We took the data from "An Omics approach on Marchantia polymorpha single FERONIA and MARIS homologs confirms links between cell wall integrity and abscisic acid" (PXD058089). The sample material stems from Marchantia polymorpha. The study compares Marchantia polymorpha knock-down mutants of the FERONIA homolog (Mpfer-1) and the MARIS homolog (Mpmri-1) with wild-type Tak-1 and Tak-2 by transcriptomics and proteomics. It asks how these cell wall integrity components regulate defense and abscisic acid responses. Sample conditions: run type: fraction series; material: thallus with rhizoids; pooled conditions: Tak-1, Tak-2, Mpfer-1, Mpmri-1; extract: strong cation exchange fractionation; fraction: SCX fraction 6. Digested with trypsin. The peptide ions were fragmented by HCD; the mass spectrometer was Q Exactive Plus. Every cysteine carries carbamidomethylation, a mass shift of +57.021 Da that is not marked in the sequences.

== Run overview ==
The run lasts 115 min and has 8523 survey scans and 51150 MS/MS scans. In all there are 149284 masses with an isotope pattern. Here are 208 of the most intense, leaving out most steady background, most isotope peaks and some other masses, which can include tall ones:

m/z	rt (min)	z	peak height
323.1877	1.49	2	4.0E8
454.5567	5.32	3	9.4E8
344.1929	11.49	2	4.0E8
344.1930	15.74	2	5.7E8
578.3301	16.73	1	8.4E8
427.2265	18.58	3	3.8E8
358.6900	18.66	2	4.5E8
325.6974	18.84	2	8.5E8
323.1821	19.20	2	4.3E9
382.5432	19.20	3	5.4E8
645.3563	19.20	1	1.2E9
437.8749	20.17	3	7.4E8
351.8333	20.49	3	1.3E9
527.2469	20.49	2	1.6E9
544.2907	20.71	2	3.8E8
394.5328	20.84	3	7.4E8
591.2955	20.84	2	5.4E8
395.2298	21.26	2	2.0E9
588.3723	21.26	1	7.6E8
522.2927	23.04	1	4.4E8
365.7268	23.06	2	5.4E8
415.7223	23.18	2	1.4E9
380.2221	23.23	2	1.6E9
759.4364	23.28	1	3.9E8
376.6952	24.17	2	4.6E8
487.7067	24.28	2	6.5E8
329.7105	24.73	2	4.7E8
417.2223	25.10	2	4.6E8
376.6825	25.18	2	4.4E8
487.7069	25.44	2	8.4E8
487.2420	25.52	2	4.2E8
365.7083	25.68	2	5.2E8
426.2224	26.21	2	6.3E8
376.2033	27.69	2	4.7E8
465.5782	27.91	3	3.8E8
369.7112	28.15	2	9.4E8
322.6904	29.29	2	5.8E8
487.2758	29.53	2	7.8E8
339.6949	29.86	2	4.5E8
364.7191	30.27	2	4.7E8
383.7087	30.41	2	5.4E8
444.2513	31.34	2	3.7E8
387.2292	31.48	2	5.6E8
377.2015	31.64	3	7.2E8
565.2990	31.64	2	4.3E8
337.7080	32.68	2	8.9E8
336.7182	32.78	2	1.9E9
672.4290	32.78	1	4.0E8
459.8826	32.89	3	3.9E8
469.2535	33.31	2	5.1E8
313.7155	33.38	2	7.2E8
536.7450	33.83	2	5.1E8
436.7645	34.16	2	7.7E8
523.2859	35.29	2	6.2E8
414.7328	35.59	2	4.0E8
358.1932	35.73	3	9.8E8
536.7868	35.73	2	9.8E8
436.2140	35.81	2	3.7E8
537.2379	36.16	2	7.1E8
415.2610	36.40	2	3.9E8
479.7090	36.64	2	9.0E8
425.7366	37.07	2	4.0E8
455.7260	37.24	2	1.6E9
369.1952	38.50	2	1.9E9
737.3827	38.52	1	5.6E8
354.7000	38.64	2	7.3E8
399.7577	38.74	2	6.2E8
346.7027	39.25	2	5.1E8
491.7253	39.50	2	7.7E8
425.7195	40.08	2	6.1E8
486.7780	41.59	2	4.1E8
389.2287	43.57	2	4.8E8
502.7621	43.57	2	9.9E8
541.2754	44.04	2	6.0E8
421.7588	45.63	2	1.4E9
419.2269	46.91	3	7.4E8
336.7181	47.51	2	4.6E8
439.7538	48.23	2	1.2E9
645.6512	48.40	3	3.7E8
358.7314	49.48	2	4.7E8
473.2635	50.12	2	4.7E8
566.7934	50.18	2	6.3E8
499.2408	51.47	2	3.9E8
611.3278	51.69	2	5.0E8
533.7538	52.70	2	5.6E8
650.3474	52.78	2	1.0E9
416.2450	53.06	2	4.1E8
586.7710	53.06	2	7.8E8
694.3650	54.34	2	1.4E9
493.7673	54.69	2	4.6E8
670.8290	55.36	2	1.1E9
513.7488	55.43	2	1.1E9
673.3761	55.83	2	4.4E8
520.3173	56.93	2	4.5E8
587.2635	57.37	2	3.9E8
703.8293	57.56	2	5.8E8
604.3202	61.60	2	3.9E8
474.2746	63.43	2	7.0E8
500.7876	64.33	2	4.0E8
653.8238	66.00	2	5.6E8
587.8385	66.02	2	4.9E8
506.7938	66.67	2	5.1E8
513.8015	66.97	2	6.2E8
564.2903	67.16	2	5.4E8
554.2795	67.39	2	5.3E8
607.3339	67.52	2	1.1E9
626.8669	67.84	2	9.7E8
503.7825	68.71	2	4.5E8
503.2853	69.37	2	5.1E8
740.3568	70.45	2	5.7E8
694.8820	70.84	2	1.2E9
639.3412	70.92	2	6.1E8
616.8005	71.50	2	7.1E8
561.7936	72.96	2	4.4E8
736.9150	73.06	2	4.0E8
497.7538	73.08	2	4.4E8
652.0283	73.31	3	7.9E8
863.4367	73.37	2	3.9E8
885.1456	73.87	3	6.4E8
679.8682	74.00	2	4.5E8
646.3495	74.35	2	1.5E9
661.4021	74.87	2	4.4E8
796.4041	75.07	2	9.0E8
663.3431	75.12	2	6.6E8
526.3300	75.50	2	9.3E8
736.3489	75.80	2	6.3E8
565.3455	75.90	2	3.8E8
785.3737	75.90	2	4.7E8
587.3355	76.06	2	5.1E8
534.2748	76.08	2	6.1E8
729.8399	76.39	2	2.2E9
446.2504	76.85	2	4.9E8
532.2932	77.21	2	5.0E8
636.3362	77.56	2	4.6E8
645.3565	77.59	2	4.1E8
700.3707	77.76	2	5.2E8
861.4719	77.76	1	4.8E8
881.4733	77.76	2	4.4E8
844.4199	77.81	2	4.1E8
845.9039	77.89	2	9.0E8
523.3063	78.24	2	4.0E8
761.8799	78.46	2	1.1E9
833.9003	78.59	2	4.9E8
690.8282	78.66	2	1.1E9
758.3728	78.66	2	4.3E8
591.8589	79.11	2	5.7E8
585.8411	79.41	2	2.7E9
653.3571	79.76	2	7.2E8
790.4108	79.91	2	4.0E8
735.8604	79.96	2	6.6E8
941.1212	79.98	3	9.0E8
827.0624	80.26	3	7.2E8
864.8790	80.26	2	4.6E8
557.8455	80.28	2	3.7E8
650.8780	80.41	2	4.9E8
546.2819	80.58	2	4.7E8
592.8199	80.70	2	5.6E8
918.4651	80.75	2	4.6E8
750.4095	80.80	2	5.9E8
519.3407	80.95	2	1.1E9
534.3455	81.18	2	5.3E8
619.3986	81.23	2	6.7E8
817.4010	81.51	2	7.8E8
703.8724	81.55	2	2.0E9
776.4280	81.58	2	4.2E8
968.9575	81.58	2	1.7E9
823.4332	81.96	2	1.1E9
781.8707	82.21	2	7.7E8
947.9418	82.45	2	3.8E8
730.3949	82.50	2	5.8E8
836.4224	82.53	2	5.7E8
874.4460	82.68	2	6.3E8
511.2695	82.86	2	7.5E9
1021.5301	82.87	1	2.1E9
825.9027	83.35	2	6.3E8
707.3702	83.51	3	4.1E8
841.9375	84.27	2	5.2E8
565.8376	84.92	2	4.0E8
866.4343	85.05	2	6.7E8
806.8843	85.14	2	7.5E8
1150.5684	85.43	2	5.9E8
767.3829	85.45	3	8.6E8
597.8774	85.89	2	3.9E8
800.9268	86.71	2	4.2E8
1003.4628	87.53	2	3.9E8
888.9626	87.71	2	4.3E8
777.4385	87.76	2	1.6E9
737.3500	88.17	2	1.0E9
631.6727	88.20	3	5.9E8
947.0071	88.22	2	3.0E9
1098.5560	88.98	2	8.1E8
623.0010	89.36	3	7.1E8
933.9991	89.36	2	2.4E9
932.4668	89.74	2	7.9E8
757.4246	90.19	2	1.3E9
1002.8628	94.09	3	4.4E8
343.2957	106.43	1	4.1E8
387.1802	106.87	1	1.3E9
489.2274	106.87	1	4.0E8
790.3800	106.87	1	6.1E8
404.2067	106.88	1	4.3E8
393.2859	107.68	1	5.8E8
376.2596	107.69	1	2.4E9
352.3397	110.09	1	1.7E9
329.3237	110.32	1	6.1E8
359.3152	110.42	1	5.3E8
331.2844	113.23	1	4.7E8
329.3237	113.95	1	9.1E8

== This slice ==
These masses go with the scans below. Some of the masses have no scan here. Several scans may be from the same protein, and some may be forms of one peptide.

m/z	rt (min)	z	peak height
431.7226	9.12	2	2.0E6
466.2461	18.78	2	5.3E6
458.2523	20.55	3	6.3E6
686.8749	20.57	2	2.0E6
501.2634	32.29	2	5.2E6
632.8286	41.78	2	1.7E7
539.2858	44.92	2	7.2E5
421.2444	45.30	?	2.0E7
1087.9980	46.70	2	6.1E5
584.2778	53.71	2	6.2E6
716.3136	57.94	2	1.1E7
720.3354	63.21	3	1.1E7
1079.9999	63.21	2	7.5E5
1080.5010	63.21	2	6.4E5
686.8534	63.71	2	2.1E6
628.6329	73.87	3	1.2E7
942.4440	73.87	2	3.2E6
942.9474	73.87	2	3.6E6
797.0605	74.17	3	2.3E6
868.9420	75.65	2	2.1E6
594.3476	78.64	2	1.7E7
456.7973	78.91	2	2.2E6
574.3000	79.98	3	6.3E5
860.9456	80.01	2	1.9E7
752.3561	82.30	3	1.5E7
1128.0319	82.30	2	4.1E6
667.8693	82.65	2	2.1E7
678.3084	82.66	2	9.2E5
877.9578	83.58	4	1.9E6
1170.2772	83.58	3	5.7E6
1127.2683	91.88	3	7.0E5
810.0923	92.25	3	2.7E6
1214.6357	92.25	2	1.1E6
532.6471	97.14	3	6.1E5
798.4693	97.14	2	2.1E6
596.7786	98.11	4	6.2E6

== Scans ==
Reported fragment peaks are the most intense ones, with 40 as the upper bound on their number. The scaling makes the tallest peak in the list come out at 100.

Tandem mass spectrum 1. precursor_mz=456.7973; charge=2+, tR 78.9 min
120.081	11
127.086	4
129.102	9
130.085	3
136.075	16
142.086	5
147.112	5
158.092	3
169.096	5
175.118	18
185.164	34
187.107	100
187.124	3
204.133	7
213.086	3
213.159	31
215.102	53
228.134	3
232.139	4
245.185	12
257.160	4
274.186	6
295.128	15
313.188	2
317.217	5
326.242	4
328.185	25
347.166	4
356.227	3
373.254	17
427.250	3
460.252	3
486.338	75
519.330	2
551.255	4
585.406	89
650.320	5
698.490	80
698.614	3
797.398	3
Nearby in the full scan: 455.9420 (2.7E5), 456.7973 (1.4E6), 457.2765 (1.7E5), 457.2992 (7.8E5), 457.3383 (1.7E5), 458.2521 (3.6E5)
What each peak is: 175.12 is y1 | 274.19 is y2 | 373.25 is y3 | 486.34 is y4 | 585.41 is y5 | 698.49 is y6 | 215.10 is b2 | 328.19 is b3 | 427.25 is b4 | 158.09 is y1-NH3 | 257.16 is y2-NH3 | 356.23 is y3-NH3 | 187.11 is a2 | 185.16 is int VI-CO | 213.16 is int VI | 326.24 is int IVL
What it could be:
  DVIVLVVR - 98%

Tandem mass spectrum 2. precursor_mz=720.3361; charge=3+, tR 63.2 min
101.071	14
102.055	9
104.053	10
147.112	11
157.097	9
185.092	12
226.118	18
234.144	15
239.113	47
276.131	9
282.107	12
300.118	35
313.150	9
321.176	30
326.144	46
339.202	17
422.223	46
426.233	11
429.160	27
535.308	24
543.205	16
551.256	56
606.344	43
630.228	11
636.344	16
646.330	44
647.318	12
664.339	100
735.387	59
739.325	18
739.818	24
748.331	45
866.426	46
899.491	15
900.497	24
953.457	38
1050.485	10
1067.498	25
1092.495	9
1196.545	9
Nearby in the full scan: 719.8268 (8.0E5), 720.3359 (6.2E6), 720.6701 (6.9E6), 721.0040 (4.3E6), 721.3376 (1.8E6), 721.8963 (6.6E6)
What each peak is: 147.11 is y1 | 234.14 is y2 | 321.18 is y3 | 422.22 is y4 | 535.31 is y5 | 606.34 is y6 | 735.39 is y7 | 866.43 is y8 | 953.46 is y9 | 1067.50 is y10 | 1196.55 is y11 | 748.33 is y14^2 | 239.11 is b2 | 326.14 is b3 | 551.26 is b5 | 276.13 is b5^2 | 664.34 is b6 | 1092.50 is b10 | 739.33 is y14-H2O^2 | 739.82 is y14-NH3^2 | 646.33 is b6-H2O | 647.32 is b6-NH3 | 636.34 is a6 | 157.10 is int SP-CO | 185.09 is int SP | 226.12 is int PQ | 282.11 is int PSD-H2O | 300.12 is int PSD | 313.15 is int SPQ | 339.20 is int PQL | 426.23 is int SPQL | 429.16 is int PSDE | 543.21 is int PSDEN | 101.07 is immonium Q | 102.06 is immonium E | 104.05 is immonium M
What it could be:
  THSPQLPSDENSMEALTSSK - 99%

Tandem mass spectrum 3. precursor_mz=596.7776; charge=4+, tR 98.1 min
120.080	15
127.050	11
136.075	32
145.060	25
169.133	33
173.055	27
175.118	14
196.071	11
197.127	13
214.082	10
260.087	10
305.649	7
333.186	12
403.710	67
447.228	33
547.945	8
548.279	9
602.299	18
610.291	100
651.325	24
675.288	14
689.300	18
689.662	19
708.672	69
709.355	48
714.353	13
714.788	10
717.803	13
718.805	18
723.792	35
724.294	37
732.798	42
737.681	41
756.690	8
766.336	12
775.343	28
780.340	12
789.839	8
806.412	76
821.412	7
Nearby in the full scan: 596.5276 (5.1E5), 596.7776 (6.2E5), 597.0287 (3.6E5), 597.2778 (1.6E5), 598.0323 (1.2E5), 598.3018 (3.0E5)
What each peak is: no ion series assigned
What it could be: no reliable match

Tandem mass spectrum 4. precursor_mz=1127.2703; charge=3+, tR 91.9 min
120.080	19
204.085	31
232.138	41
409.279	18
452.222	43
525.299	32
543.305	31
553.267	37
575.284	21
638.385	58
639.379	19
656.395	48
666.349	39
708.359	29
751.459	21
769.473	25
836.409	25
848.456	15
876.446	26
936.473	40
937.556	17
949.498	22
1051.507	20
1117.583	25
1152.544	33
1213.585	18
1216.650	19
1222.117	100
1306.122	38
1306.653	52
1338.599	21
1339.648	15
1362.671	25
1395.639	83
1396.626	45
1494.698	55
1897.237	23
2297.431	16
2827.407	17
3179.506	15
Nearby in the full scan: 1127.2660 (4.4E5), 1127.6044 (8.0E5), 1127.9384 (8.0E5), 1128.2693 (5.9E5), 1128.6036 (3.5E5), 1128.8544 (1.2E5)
What each peak is: 232.14 is y2 | 452.22 is y4 | 553.27 is y5 | 666.35 is y6 | 936.47 is y9 | 1051.51 is y10 | 1152.54 is y11 | 1338.60 is y13 | 1395.64 is y14 | 1494.70 is y15 | 1222.12 is y24^2 | 1306.12 is y26^2 | 1362.67 is y27^2 | 543.31 is b5 | 656.40 is b6 | 769.47 is b7 | 937.56 is b9 | 1213.59 is y24-NH3^2 | 525.30 is b5-H2O | 638.39 is b6-H2O | 751.46 is b7-H2O
What it could be:
  IVTQTILPAPPSVNNVQIVGDATDGNVLTGYGR - 90%

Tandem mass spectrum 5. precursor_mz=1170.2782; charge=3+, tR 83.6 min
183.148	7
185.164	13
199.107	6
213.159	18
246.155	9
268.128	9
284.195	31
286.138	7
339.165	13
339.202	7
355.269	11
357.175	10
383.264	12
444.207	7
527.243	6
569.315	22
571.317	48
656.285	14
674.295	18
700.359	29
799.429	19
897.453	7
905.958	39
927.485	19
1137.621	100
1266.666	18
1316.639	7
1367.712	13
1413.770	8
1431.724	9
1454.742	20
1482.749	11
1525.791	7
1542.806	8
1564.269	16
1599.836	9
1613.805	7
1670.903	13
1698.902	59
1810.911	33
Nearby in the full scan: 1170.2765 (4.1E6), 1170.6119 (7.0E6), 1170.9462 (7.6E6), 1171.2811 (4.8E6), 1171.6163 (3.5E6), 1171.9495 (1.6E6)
What each peak is: 246.16 is y2 | 571.32 is y5 | 700.36 is y6 | 799.43 is y7 | 927.49 is y8 | 1137.62 is y10 | 569.32 is y10^2 | 1266.67 is y11 | 1367.71 is y12 | 1454.74 is y13 | 1525.79 is y14 | 1810.91 is y17 | 905.96 is y17^2 | 1431.72 is y27^2 | 213.16 is b2 | 284.20 is b3 | 383.26 is b4 | 1413.77 is b13 | 1542.81 is b14 | 1599.84 is b15 | 1698.90 is b16 | 897.45 is y17-NH3^2 | 185.16 is a2 | 355.27 is a4 | 1670.90 is a16 | 199.11 is int TP | 268.13 is int GVE-H2O | 286.14 is int GVE | 339.17 is int QVE-H2O | 339.20 is int PIQ | 357.18 is int QVE | 444.21 is int PTSAS
What it could be:
  LVAVYTPIREDGVEGVPTSASTEPIQVEPEVAR - 99%

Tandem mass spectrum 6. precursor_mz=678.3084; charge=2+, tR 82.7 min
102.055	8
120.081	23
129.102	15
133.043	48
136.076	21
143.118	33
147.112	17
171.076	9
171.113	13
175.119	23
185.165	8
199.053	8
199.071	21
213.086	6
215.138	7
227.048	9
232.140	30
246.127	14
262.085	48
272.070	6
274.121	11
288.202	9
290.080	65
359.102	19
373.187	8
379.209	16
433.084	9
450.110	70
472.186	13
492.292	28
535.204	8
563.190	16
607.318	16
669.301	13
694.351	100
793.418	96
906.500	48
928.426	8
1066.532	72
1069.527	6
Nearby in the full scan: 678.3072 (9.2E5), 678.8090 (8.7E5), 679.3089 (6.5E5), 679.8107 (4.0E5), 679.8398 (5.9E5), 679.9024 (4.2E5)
What each peak is: 175.12 is y1 | 232.14 is y2 | 379.21 is y3 | 492.29 is y4 | 607.32 is y5 | 694.35 is y6 | 793.42 is y7 | 906.50 is y8 | 1066.53 is y9 | 290.08 is b2 | 450.11 is b3 | 563.19 is b4 | 272.07 is b2-H2O | 133.04 is a1 | 262.09 is a2 | 669.30 is prec-H2O^2 | 246.13 is int CL-CO | 274.12 is int CL | 373.19 is int CLV | 102.06 is immonium E | 120.08 is immonium F
What it could be:
  CECLVSDIFGR - 99%

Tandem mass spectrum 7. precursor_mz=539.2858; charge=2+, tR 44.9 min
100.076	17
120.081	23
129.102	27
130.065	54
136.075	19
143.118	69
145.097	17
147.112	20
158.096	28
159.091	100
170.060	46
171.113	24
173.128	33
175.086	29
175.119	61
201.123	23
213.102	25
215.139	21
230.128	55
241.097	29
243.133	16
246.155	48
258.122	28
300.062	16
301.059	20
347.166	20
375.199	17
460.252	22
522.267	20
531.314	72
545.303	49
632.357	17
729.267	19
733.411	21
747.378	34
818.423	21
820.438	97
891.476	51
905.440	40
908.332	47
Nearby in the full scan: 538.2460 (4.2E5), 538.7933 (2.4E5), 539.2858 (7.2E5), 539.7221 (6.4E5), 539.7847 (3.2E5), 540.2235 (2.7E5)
What each peak is: 147.11 is y1 | 531.31 is y5 | 632.36 is y6 | 733.41 is y7 | 820.44 is y8 | 891.48 is y9 | 258.12 is b2 | 129.10 is y1-H2O | 230.13 is a2 | 159.09 is immonium W
What it could be:
  WASTTPSLSK - 90%

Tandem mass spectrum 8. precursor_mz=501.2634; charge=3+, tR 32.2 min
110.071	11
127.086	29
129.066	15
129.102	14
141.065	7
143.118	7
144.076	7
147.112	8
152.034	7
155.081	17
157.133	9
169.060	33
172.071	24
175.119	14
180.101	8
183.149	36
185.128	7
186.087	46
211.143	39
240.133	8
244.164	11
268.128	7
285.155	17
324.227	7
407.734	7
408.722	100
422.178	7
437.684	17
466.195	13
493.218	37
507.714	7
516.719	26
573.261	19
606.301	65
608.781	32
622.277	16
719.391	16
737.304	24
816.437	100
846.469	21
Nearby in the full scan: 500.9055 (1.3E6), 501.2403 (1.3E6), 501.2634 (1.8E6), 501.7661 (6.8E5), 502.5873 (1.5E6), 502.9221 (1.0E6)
What each peak is: 175.12 is y1 | 422.18 is y3 | 493.22 is y4 | 606.30 is y5 | 719.39 is y6 | 816.44 is y7 | 408.72 is y7^2 | 169.06 is b2-H2O | 157.13 is int IA-CO | 183.15 is int PL-CO | 185.13 is int IA | 186.09 is int GQ | 211.14 is int PL | 324.23 is int PLI
What it could be:
  ADGVRGQPLIACSR picked at isotope +2 - 90%

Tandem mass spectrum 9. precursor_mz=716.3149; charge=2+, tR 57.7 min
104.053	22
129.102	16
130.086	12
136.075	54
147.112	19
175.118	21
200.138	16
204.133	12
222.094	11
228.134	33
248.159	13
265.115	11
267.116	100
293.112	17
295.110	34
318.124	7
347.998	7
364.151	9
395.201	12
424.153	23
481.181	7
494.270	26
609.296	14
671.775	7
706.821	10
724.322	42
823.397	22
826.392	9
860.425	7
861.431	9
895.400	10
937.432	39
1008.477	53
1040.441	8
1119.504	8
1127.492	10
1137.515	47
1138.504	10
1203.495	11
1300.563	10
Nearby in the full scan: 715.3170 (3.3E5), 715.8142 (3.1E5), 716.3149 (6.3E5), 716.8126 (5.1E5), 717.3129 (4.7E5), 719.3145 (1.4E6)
What each peak is: 175.12 is y1 | 395.20 is y3 | 494.27 is y4 | 609.30 is y5 | 724.32 is y6 | 823.40 is y7 | 937.43 is y8 | 1008.48 is y9 | 1137.52 is y10 | 1300.56 is y11 | 295.11 is b2 | 424.15 is b3 | 1119.50 is y10-H2O | 267.12 is a2 | 265.12 is int YE-CO | 293.11 is int YE | 364.15 is int YEA | 104.05 is immonium M | 136.08 is immonium Y
What it could be:
  MYEANVDDVGYR - 99%

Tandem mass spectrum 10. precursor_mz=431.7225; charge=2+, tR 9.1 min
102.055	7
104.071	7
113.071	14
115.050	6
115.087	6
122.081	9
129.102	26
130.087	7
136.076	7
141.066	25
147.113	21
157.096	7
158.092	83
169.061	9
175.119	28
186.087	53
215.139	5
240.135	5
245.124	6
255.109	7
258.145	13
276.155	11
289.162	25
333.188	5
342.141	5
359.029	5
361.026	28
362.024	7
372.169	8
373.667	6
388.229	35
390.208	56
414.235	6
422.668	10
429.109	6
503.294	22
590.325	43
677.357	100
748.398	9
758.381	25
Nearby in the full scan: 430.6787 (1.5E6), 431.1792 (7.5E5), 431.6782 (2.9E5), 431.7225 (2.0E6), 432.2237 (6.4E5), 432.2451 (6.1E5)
What each peak is: 175.12 is y1 | 333.19 is y3 | 390.21 is y4 | 503.29 is y5 | 590.33 is y6 | 677.36 is y7 | 748.40 is y8 | 186.09 is b2 | 169.06 is b2-NH3 | 255.11 is b3-H2O | 342.14 is b4-H2O | 158.09 is a2 | 245.12 is a3 | 240.14 is int SIG-H2O | 258.15 is int SIG
What it could be:
  NASSIGASR - 99%

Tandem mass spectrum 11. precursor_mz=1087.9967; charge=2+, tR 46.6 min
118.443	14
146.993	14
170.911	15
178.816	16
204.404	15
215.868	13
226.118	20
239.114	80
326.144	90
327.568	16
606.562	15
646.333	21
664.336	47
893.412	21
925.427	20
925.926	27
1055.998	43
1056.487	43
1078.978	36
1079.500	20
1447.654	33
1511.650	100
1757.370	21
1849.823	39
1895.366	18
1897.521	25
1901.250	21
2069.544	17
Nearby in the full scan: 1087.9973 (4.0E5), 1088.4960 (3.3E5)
Against scan 2, the neutral mass is about 15.99 Da heavier. Recurring here: scan 2's b2, b3 and b6.
What each peak is: 1511.65 is y14 | 1849.82 is y17 | 925.43 is y17^2 | 239.11 is b2 | 326.14 is b3 | 664.34 is b6 | 1447.65 is y14-CH4SO | 646.33 is b6-H2O | 1056.00 is prec-CH4SO^2 | 1078.98 is prec-H2O^2 | 1079.50 is prec-NH3^2 | 226.12 is int PQ | 925.93 is y17^2 13C
What it could be:
  THSPQLPSDENSM[+15.9949]EALTSSK - 60%

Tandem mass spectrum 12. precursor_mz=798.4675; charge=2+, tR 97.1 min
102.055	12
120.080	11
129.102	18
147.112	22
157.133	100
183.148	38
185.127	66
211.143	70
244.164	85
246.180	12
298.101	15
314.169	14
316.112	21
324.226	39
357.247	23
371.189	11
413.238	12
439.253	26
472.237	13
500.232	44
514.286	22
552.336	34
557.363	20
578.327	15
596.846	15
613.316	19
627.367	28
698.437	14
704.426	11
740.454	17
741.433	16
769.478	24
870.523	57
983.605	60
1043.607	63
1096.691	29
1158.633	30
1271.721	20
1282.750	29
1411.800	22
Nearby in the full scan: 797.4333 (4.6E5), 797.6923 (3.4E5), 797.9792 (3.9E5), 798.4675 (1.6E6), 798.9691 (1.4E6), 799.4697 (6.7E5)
What each peak is: 147.11 is y1 | 244.16 is y2 | 357.25 is y3 | 698.44 is y6 | 769.48 is y7 | 870.52 is y8 | 983.61 is y9 | 1096.69 is y10 | 1282.75 is y12 | 1411.80 is y13 | 185.13 is b2 | 314.17 is b3 | 371.19 is b4 | 500.23 is b5 | 613.32 is b6 | 129.10 is y1-H2O | 157.13 is a2 | 472.24 is a5 | 183.15 is int IP-CO | 211.14 is int IP | 298.10 is int EGE-H2O | 316.11 is int EGE | 413.24 is int GEIL | 439.25 is int EVIP | 102.06 is immonium E
What it could be:
  AIEGEILTALEVIPK - 99%

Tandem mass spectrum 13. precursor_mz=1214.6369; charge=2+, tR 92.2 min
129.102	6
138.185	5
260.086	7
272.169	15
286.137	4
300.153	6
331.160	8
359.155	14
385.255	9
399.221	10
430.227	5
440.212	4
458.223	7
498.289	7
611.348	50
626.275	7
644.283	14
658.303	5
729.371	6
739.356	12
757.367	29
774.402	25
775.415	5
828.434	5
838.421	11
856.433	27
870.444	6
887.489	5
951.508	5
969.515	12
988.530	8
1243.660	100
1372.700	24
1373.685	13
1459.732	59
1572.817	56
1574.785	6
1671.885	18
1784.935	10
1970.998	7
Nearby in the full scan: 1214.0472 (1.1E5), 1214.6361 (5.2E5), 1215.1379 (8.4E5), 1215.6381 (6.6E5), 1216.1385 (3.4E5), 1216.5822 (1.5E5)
What each peak is: 272.17 is y2 | 385.26 is y3 | 611.35 is y5 | 774.40 is y6 | 887.49 is y7 | 988.53 is y8 | 1243.66 is y11 | 1372.70 is y12 | 1459.73 is y13 | 1572.82 is y14 | 1671.89 is y15 | 260.09 is b3 | 359.16 is b4 | 458.22 is b5 | 644.28 is b7 | 757.37 is b8 | 856.43 is b9 | 969.52 is b10 | 440.21 is b5-H2O | 626.28 is b7-H2O | 739.36 is b8-H2O | 838.42 is b9-H2O | 951.51 is b10-H2O | 331.16 is a4 | 430.23 is a5 | 729.37 is a8 | 286.14 is int VGE | 300.15 is int GEL | 399.22 is int VGEL
What it could be:
  SDGVVGELVLSEPSATIYPELPR - 99%

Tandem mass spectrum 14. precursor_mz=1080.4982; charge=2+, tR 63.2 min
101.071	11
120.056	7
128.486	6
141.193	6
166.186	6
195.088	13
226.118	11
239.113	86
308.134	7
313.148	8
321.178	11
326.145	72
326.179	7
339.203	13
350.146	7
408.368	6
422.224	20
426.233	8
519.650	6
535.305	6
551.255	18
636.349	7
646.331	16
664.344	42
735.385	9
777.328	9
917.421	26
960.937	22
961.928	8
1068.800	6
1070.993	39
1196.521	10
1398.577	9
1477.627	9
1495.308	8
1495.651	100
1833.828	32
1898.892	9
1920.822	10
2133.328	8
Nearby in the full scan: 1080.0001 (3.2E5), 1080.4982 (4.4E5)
What each peak is: 321.18 is y3 | 422.22 is y4 | 535.31 is y5 | 735.39 is y7 | 1495.65 is y14 | 1833.83 is y17 | 917.42 is y17^2 | 960.94 is y18^2 | 239.11 is b2 | 326.15 is b3 | 551.26 is b5 | 664.34 is b6 | 777.33 is b14^2 | 1477.63 is y14-H2O | 308.13 is b3-H2O | 646.33 is b6-H2O | 1070.99 is prec-H2O^2 | 226.12 is int PQ | 313.15 is int SPQ | 339.20 is int PQL | 426.23 is int SPQL | 101.07 is immonium Q
What it could be:
  THSPQLPSDENSMEALTSSK picked at isotope +1 - 90%

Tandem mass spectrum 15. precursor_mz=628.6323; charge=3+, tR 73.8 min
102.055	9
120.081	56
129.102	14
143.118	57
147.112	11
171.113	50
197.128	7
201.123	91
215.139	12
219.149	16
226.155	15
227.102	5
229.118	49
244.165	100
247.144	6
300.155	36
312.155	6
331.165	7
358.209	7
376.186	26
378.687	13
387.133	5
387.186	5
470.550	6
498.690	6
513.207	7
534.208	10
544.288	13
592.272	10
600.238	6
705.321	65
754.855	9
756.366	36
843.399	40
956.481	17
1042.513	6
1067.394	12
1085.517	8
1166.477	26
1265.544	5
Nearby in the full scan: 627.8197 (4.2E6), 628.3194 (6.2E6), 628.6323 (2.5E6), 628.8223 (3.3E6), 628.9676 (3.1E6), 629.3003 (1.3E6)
What each peak is: 147.11 is y1 | 244.17 is y2 | 592.27 is y10^2 | 705.32 is y12^2 | 754.86 is y13^2 | 229.12 is b2 | 376.19 is b3 | 129.10 is y1-H2O | 226.16 is y2-H2O | 201.12 is a2 | 143.12 is int AV-CO | 171.11 is int AV | 197.13 is int VP | 219.15 is int FV-CO | 227.10 is int PE | 247.14 is int FV | 300.16 is int VEA | 387.13 is int PEC | 102.06 is immonium E | 120.08 is immonium F
What it could be:
  DLFVPECHEDVEAVPK - 90%

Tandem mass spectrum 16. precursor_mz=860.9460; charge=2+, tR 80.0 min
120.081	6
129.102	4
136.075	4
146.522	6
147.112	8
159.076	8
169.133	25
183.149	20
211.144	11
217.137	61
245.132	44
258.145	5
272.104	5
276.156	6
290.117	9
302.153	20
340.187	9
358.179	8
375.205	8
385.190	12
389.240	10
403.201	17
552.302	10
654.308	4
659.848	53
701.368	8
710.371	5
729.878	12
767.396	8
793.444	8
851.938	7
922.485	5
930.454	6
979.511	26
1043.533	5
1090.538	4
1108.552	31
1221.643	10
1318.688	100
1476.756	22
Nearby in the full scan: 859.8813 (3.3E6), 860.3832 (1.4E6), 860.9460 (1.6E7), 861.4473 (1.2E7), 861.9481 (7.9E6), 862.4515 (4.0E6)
What each peak is: 147.11 is y1 | 276.16 is y2 | 389.24 is y3 | 552.30 is y4 | 793.44 is y6 | 922.49 is y7 | 979.51 is y8 | 1108.55 is y9 | 1221.64 is y10 | 1318.69 is y11 | 659.85 is y11^2 | 710.37 is y12^2 | 1476.76 is y13 | 245.13 is b2 | 302.15 is b3 | 403.20 is b4 | 129.10 is y1-H2O | 258.15 is y2-H2O | 1090.54 is y9-H2O | 701.37 is y12-H2O^2 | 729.88 is y13-H2O^2 | 385.19 is b4-H2O | 217.14 is a2 | 375.21 is a4 | 851.94 is prec-H2O^2 | 159.08 is int GT | 183.15 is int PI-CO | 211.14 is int PI | 272.10 is int MGT-H2O | 290.12 is int MGT | 340.19 is int PIE | 654.31 is int PIEGEQ | 136.08 is immonium Y
What it could be:
  IMGTPIEGEQLYLEK - 99%

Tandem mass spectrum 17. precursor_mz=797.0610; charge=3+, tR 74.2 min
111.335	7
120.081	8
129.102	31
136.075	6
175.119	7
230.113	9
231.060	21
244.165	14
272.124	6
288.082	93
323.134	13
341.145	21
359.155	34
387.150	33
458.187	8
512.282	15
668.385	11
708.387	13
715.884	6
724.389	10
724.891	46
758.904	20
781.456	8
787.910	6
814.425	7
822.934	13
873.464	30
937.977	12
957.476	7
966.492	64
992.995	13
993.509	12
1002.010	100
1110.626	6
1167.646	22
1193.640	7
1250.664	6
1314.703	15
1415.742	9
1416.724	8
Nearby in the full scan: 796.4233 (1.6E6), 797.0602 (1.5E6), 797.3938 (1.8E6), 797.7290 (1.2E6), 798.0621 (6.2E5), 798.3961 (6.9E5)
What each peak is: 244.17 is y2 | 512.28 is y5 | 668.39 is y6 | 781.46 is y7 | 1110.63 is y10 | 1167.65 is y11 | 1314.70 is y12 | 1415.74 is y13 | 708.39 is y13^2 | 758.90 is y14^2 | 822.93 is y15^2 | 873.46 is y16^2 | 937.98 is y17^2 | 966.49 is y18^2 | 1002.01 is y19^2 | 231.06 is b2 | 288.08 is b3 | 387.15 is b4 | 458.19 is b5 | 129.10 is y1-H2O | 814.43 is y15-NH3^2 | 957.48 is y18-H2O^2 | 993.00 is y19-H2O^2 | 993.51 is y19-NH3^2 | 359.16 is a4 | 230.11 is int TQ | 272.12 is int DGV | 120.08 is immonium F
What it could be:
  DDGVAGETQTTFGSEIIRPGNPK - 99%

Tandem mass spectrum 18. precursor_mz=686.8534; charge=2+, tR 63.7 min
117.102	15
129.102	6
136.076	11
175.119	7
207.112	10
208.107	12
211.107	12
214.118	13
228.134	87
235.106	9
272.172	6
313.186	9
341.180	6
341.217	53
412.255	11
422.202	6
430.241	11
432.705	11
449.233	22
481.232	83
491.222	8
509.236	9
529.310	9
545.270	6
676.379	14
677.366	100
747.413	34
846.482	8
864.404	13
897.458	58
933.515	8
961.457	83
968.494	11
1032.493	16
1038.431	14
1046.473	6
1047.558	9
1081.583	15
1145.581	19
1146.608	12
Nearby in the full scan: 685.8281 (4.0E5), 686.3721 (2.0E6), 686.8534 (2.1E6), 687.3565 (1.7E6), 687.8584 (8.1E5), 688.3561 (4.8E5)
What each peak is: 175.12 is y1 | 864.40 is y7 | 432.71 is y7^2 | 961.46 is y8 | 481.23 is y8^2 | 1032.49 is y9 | 1145.58 is y10 | 228.13 is b2 | 341.22 is b3 | 412.26 is b4 | 897.46 is y8-CH4SO | 449.23 is y8-CH4SO^2 | 968.49 is y9-CH4SO | 1081.58 is y10-CH4SO | 211.11 is b2-NH3 | 313.19 is int QLA
What it could be:
  VQLAPPM[+15.9949]VSQMR - 50%
  VQLAPPMVSQM[+15.9949]R - 40%
These differ only in where the modification sits.

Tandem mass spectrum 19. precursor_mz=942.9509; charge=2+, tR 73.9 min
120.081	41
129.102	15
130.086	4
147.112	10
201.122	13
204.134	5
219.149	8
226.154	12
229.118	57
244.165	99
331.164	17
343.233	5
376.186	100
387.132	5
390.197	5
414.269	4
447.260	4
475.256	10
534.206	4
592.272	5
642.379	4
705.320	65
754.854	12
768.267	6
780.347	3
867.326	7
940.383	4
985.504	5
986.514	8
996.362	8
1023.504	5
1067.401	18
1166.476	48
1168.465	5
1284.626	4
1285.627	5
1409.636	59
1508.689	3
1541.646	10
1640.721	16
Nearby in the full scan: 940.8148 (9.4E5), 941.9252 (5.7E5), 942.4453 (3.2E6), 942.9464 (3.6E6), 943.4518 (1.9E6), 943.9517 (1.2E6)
What each peak is: 147.11 is y1 | 244.17 is y2 | 343.23 is y3 | 414.27 is y4 | 642.38 is y6 | 1023.50 is y9 | 592.27 is y10^2 | 1409.64 is y12 | 705.32 is y12^2 | 1508.69 is y13 | 754.85 is y13^2 | 229.12 is b2 | 376.19 is b3 | 475.26 is b4 | 1541.65 is b13 | 1640.72 is b14 | 129.10 is y1-H2O | 130.09 is y1-NH3 | 226.15 is y2-H2O | 201.12 is a2 | 447.26 is a4 | 387.13 is int PEC | 120.08 is immonium F
What it could be:
  DLFVPECHEDVEAVPK picked at isotope +1 - 99%

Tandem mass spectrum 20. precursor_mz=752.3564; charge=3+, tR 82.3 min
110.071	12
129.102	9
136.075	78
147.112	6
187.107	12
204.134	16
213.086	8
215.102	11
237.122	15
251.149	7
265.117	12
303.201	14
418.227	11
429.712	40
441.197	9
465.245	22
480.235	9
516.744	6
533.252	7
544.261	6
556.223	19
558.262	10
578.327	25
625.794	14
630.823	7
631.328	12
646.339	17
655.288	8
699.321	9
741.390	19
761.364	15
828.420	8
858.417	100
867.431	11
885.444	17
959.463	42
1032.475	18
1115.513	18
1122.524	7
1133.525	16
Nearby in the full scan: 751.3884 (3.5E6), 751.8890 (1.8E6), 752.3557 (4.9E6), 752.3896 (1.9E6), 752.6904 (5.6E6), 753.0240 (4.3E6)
What each peak is: 147.11 is y1 | 204.13 is y2 | 303.20 is y3 | 418.23 is y4 | 533.25 is y5 | 646.34 is y6 | 761.36 is y7 | 858.42 is y8 | 429.71 is y8^2 | 959.46 is y9 | 480.24 is y9^2 | 1122.52 is y10 | 215.10 is b2 | 465.25 is b4 | 578.33 is b5 | 741.39 is b6 | 828.42 is b7 | 885.44 is b8 | 1032.48 is b9 | 516.74 is b9^2 | 1133.53 is b10 | 699.32 is b12^2 | 129.10 is y1-H2O | 867.43 is b8-H2O | 1115.51 is b10-H2O | 558.26 is b10-H2O^2 | 187.11 is a2 | 213.09 is int PD | 237.12 is int TY-CO | 251.15 is int IH | 265.12 is int TY | 441.20 is int PDLD | 556.22 is int PDLDD | 655.29 is int PDLDDV | 110.07 is immonium H | 136.08 is immonium Y
What it could be:
  DVIHLYSGM[+15.9949]TYTPDLDDVGK - 99%

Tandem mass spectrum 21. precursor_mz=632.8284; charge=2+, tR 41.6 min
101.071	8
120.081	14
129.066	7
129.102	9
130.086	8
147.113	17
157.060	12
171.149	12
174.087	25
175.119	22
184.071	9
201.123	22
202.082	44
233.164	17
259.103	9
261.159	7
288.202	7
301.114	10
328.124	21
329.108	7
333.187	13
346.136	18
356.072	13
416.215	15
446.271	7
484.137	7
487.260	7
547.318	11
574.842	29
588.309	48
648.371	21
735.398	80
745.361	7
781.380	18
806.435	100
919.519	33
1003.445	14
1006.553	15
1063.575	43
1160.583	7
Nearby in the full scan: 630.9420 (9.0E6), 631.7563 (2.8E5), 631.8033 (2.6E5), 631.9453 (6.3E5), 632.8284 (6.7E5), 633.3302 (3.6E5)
What each peak is: 175.12 is y1 | 333.19 is y3 | 446.27 is y4 | 547.32 is y5 | 648.37 is y6 | 735.40 is y7 | 806.44 is y8 | 919.52 is y9 | 1006.55 is y10 | 1063.58 is y11 | 202.08 is b2 | 259.10 is b3 | 346.14 is b4 | 184.07 is b2-H2O | 328.12 is b4-H2O | 329.11 is b4-NH3 | 174.09 is a2 | 201.12 is int SL
What it could be:
  NSGSLASTTLGTR - 99%

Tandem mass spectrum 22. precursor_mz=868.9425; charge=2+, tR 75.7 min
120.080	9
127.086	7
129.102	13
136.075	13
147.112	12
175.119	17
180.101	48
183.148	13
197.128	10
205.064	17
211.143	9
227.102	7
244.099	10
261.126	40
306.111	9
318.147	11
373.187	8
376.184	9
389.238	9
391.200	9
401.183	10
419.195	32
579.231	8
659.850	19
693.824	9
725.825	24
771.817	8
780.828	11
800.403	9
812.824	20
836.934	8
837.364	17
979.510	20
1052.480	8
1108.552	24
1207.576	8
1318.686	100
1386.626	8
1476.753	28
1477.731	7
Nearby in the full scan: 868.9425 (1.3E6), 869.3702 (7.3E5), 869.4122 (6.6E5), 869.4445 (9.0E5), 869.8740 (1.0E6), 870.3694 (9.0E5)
Compared with scan 16, this peptide measures about 15.99 Da heavier. Shared peaks include that scan's y1, y3, y8, y9, y11, y11^2 and y13. Moved by the same mass: scan 16's b2 to 261.13, b3 to 318.15, b4 to 419.20.
What each peak is: 147.11 is y1 | 389.24 is y3 | 979.51 is y8 | 1108.55 is y9 | 1318.69 is y11 | 659.85 is y11^2 | 1476.75 is y13 | 261.13 is b2 | 318.15 is b3 | 419.20 is b4 | 129.10 is y1-H2O | 197.13 is b2-CH4SO | 401.18 is b4-H2O | 391.20 is a4 | 183.15 is int PI-CO | 205.06 is int M[+15.9949]G | 211.14 is int PI | 306.11 is int M[+15.9949]GT | 136.08 is immonium Y
What it could be:
  IM[+15.9949]GTPIEGEQLYLEK - 99%

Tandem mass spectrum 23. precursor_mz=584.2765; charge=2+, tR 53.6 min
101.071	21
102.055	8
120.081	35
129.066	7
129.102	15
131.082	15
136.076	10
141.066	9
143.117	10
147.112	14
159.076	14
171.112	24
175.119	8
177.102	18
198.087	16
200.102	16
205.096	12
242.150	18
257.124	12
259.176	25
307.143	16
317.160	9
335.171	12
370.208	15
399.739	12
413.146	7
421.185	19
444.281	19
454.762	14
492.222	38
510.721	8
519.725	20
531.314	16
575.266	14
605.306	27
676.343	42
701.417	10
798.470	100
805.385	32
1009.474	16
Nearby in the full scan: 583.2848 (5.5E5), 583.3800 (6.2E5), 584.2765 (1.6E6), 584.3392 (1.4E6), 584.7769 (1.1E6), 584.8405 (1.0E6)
What each peak is: 147.11 is y1 | 307.14 is y2 | 421.19 is y3 | 492.22 is y4 | 605.31 is y5 | 805.39 is y7 | 1009.47 is y9 | 159.08 is b2 | 129.10 is y1-H2O | 141.07 is b2-H2O | 198.09 is b3-H2O | 131.08 is a2 | 575.27 is prec-H2O^2 | 177.10 is int GF-CO | 205.10 is int GF | 370.21 is int ALAN | 102.06 is immonium E | 120.08 is immonium F
What it could be:
  GTGFEALANCK - 99%

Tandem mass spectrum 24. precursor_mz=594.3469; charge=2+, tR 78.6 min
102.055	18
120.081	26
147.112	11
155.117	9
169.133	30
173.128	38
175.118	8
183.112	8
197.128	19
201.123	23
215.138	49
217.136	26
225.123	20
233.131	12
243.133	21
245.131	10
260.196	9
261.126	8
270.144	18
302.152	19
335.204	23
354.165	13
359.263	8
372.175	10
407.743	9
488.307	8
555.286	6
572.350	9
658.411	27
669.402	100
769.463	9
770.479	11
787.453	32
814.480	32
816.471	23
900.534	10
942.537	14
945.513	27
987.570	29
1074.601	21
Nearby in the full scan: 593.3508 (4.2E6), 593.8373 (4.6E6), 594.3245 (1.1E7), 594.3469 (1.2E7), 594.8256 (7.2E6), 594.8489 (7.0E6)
What each peak is: 147.11 is y1 | 260.20 is y2 | 359.26 is y3 | 488.31 is y4 | 658.41 is y6 | 787.45 is y7 | 900.53 is y8 | 987.57 is y9 | 1074.60 is y10 | 201.12 is b2 | 183.11 is b2-H2O | 270.14 is b3-H2O | 173.13 is a2 | 102.06 is immonium E
What it could be:
  LSSLEGIEVLK - 99%
Another precursor seems to contribute: EIEFPGQVLR/2 at m/z 594.32, with 175.12 is y1 | 243.13 is b2 | 372.18 is b3 | 572.35 is y5 | 669.40 is y6 | 816.47 is y7 | 945.51 is y8

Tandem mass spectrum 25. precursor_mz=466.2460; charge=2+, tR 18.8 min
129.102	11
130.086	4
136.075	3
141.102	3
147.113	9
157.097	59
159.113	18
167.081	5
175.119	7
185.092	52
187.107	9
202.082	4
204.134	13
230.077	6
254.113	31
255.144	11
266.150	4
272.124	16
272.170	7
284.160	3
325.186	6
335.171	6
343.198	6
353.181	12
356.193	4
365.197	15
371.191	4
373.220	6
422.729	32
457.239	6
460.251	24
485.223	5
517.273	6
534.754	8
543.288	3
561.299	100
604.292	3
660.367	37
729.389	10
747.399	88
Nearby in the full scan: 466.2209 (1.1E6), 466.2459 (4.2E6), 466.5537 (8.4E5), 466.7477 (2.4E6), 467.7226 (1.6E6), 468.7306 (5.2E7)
What each peak is: 175.12 is y1 | 272.17 is y2 | 373.22 is y3 | 460.25 is y4 | 561.30 is y5 | 660.37 is y6 | 747.40 is y7 | 422.73 is y8^2 | 185.09 is b2 | 272.12 is b3 | 371.19 is b4 | 255.14 is y2-NH3 | 356.19 is y3-NH3 | 543.29 is y5-H2O | 729.39 is y7-H2O | 365.20 is y7-H2O^2 | 167.08 is b2-H2O | 254.11 is b3-H2O | 353.18 is b4-H2O | 157.10 is a2 | 343.20 is a4 | 457.24 is prec-H2O^2 | 159.11 is int SV-CO | 187.11 is int SV | 266.15 is int PSV-H2O | 284.16 is int PSV
What it could be:
  SPSVTSTPR - 99%

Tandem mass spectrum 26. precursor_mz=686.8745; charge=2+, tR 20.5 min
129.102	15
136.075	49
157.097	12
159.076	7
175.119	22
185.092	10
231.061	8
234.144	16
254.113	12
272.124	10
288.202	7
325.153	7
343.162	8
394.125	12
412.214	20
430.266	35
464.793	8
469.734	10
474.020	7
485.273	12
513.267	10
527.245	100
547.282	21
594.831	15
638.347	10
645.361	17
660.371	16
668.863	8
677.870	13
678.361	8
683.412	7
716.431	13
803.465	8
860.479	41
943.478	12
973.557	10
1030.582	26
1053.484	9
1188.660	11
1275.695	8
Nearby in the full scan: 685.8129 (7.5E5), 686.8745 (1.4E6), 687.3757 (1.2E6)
What each peak is: 234.14 is y2 | 430.27 is y4 | 716.43 is y7 | 803.47 is y8 | 860.48 is y9 | 973.56 is y10 | 1030.58 is y11 | 1188.66 is y13 | 594.83 is y13^2 | 1275.70 is y14 | 638.35 is y14^2 | 185.09 is b2 | 272.12 is b3 | 343.16 is b4 | 513.27 is b6 | 943.48 is b11 | 129.10 is y1-H2O | 254.11 is b3-H2O | 325.15 is b4-H2O | 157.10 is a2 | 485.27 is a6 | 677.87 is prec-H2O^2 | 678.36 is prec-NH3^2 | 159.08 is int SA
What it could be:
  PSSAGLGSTGKPVSK - 99%

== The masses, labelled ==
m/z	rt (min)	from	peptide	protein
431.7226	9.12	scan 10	NASSIGASR	Ig-like domain-containing protein (A0A2R6XCJ3)
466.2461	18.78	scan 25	SPSVTSTPR	Ig-like domain-containing protein (A0A2R6XCJ3)
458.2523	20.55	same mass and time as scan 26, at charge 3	PSSAGLGSTGKPVSK	Ig-like domain-containing protein (A0A2R6XCJ3)
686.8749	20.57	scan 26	PSSAGLGSTGKPVSK	Ig-like domain-containing protein (A0A2R6XCJ3)
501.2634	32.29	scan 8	ADGVRGQPLIACSR picked at isotope +2	Ig-like domain-containing protein (A0A2R6XCJ3)
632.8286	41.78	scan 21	NSGSLASTTLGTR	Ig-like domain-containing protein (A0A2R6XCJ3)
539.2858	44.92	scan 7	WASTTPSLSK	Ig-like domain-containing protein (A0A2R6XCJ3)
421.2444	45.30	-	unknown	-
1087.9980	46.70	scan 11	THSPQLPSDENSM[+15.9949]EALTSSK (uncertain)	Ig-like domain-containing protein (A0A2R6XCJ3), if the peptide is right
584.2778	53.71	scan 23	GTGFEALANCK	Ig-like domain-containing protein (A0A2R6XCJ3)
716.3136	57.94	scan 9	MYEANVDDVGYR	Ig-like domain-containing protein (A0A2R6XCJ3)
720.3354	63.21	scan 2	THSPQLPSDENSMEALTSSK	Ig-like domain-containing protein (A0A2R6XCJ3)
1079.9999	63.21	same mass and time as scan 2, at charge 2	THSPQLPSDENSMEALTSSK	Ig-like domain-containing protein (A0A2R6XCJ3)
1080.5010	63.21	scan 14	THSPQLPSDENSMEALTSSK picked at isotope +1	Ig-like domain-containing protein (A0A2R6XCJ3)
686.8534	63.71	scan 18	VQLAPPM[+15.9949]VSQMR (site uncertain)	Ig-like domain-containing protein (A0A2R6XCJ3)
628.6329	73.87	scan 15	DLFVPECHEDVEAVPK	Ig-like domain-containing protein (A0A2R6XCJ3)
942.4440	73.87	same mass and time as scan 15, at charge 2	DLFVPECHEDVEAVPK	Ig-like domain-containing protein (A0A2R6XCJ3)
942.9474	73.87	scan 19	DLFVPECHEDVEAVPK picked at isotope +1	Ig-like domain-containing protein (A0A2R6XCJ3)
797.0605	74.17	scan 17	DDGVAGETQTTFGSEIIRPGNPK	Ig-like domain-containing protein (A0A2R6XCJ3)
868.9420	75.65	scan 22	IM[+15.9949]GTPIEGEQLYLEK	Ig-like domain-containing protein (A0A2R6XCJ3)
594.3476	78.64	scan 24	LSSLEGIEVLK	Ig-like domain-containing protein (A0A2R6XCJ3)
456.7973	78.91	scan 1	DVIVLVVR	Ig-like domain-containing protein (A0A2R6XCJ3)
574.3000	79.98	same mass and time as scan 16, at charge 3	IMGTPIEGEQLYLEK	Ig-like domain-containing protein (A0A2R6XCJ3)
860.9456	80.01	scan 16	IMGTPIEGEQLYLEK	Ig-like domain-containing protein (A0A2R6XCJ3)
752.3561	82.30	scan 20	DVIHLYSGM[+15.9949]TYTPDLDDVGK	Ig-like domain-containing protein (A0A2R6XCJ3)
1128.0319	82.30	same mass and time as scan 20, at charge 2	DVIHLYSGM[+15.9949]TYTPDLDDVGK	Ig-like domain-containing protein (A0A2R6XCJ3)
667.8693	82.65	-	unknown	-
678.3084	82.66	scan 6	CECLVSDIFGR	Ig-like domain-containing protein (A0A2R6XCJ3)
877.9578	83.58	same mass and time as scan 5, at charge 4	LVAVYTPIREDGVEGVPTSASTEPIQVEPEVAR	Ig-like domain-containing protein (A0A2R6XCJ3)
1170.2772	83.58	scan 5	LVAVYTPIREDGVEGVPTSASTEPIQVEPEVAR	Ig-like domain-containing protein (A0A2R6XCJ3)
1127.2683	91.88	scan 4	IVTQTILPAPPSVNNVQIVGDATDGNVLTGYGR	Ig-like domain-containing protein (A0A2R6XCJ3)
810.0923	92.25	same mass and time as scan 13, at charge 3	SDGVVGELVLSEPSATIYPELPR	Ig-like domain-containing protein (A0A2R6XCJ3)
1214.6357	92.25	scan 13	SDGVVGELVLSEPSATIYPELPR	Ig-like domain-containing protein (A0A2R6XCJ3)
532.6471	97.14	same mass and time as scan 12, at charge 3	AIEGEILTALEVIPK	Ig-like domain-containing protein (A0A2R6XCJ3)
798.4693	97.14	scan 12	AIEGEILTALEVIPK	Ig-like domain-containing protein (A0A2R6XCJ3)
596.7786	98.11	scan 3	unknown	-

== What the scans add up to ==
- Scans 1, 2, 4, 5, 6, 7, 8, 9, 10, 12, 13, 14, 15, 16, 17, 18, 19, 20, 21, 22, 23, 24, 25 and 26: 21 peptides of Ig-like domain-containing protein (MARPO_0023s0068, A0A2R6XCJ3). These scans cover residues 72-80, 191-203, 224-238, 266-275, 288-296, 484-494, 508-518, 861-893, 961-972, 1004-1023, 1146-1168, 1174-1188, 1360-1375, 1405-1424, 1435-1448, 1529-1551, 1561-1575, 1631-1641, 1713-1757 and 1861-1868 of its 1885 residues. Scan 11 may belong here too.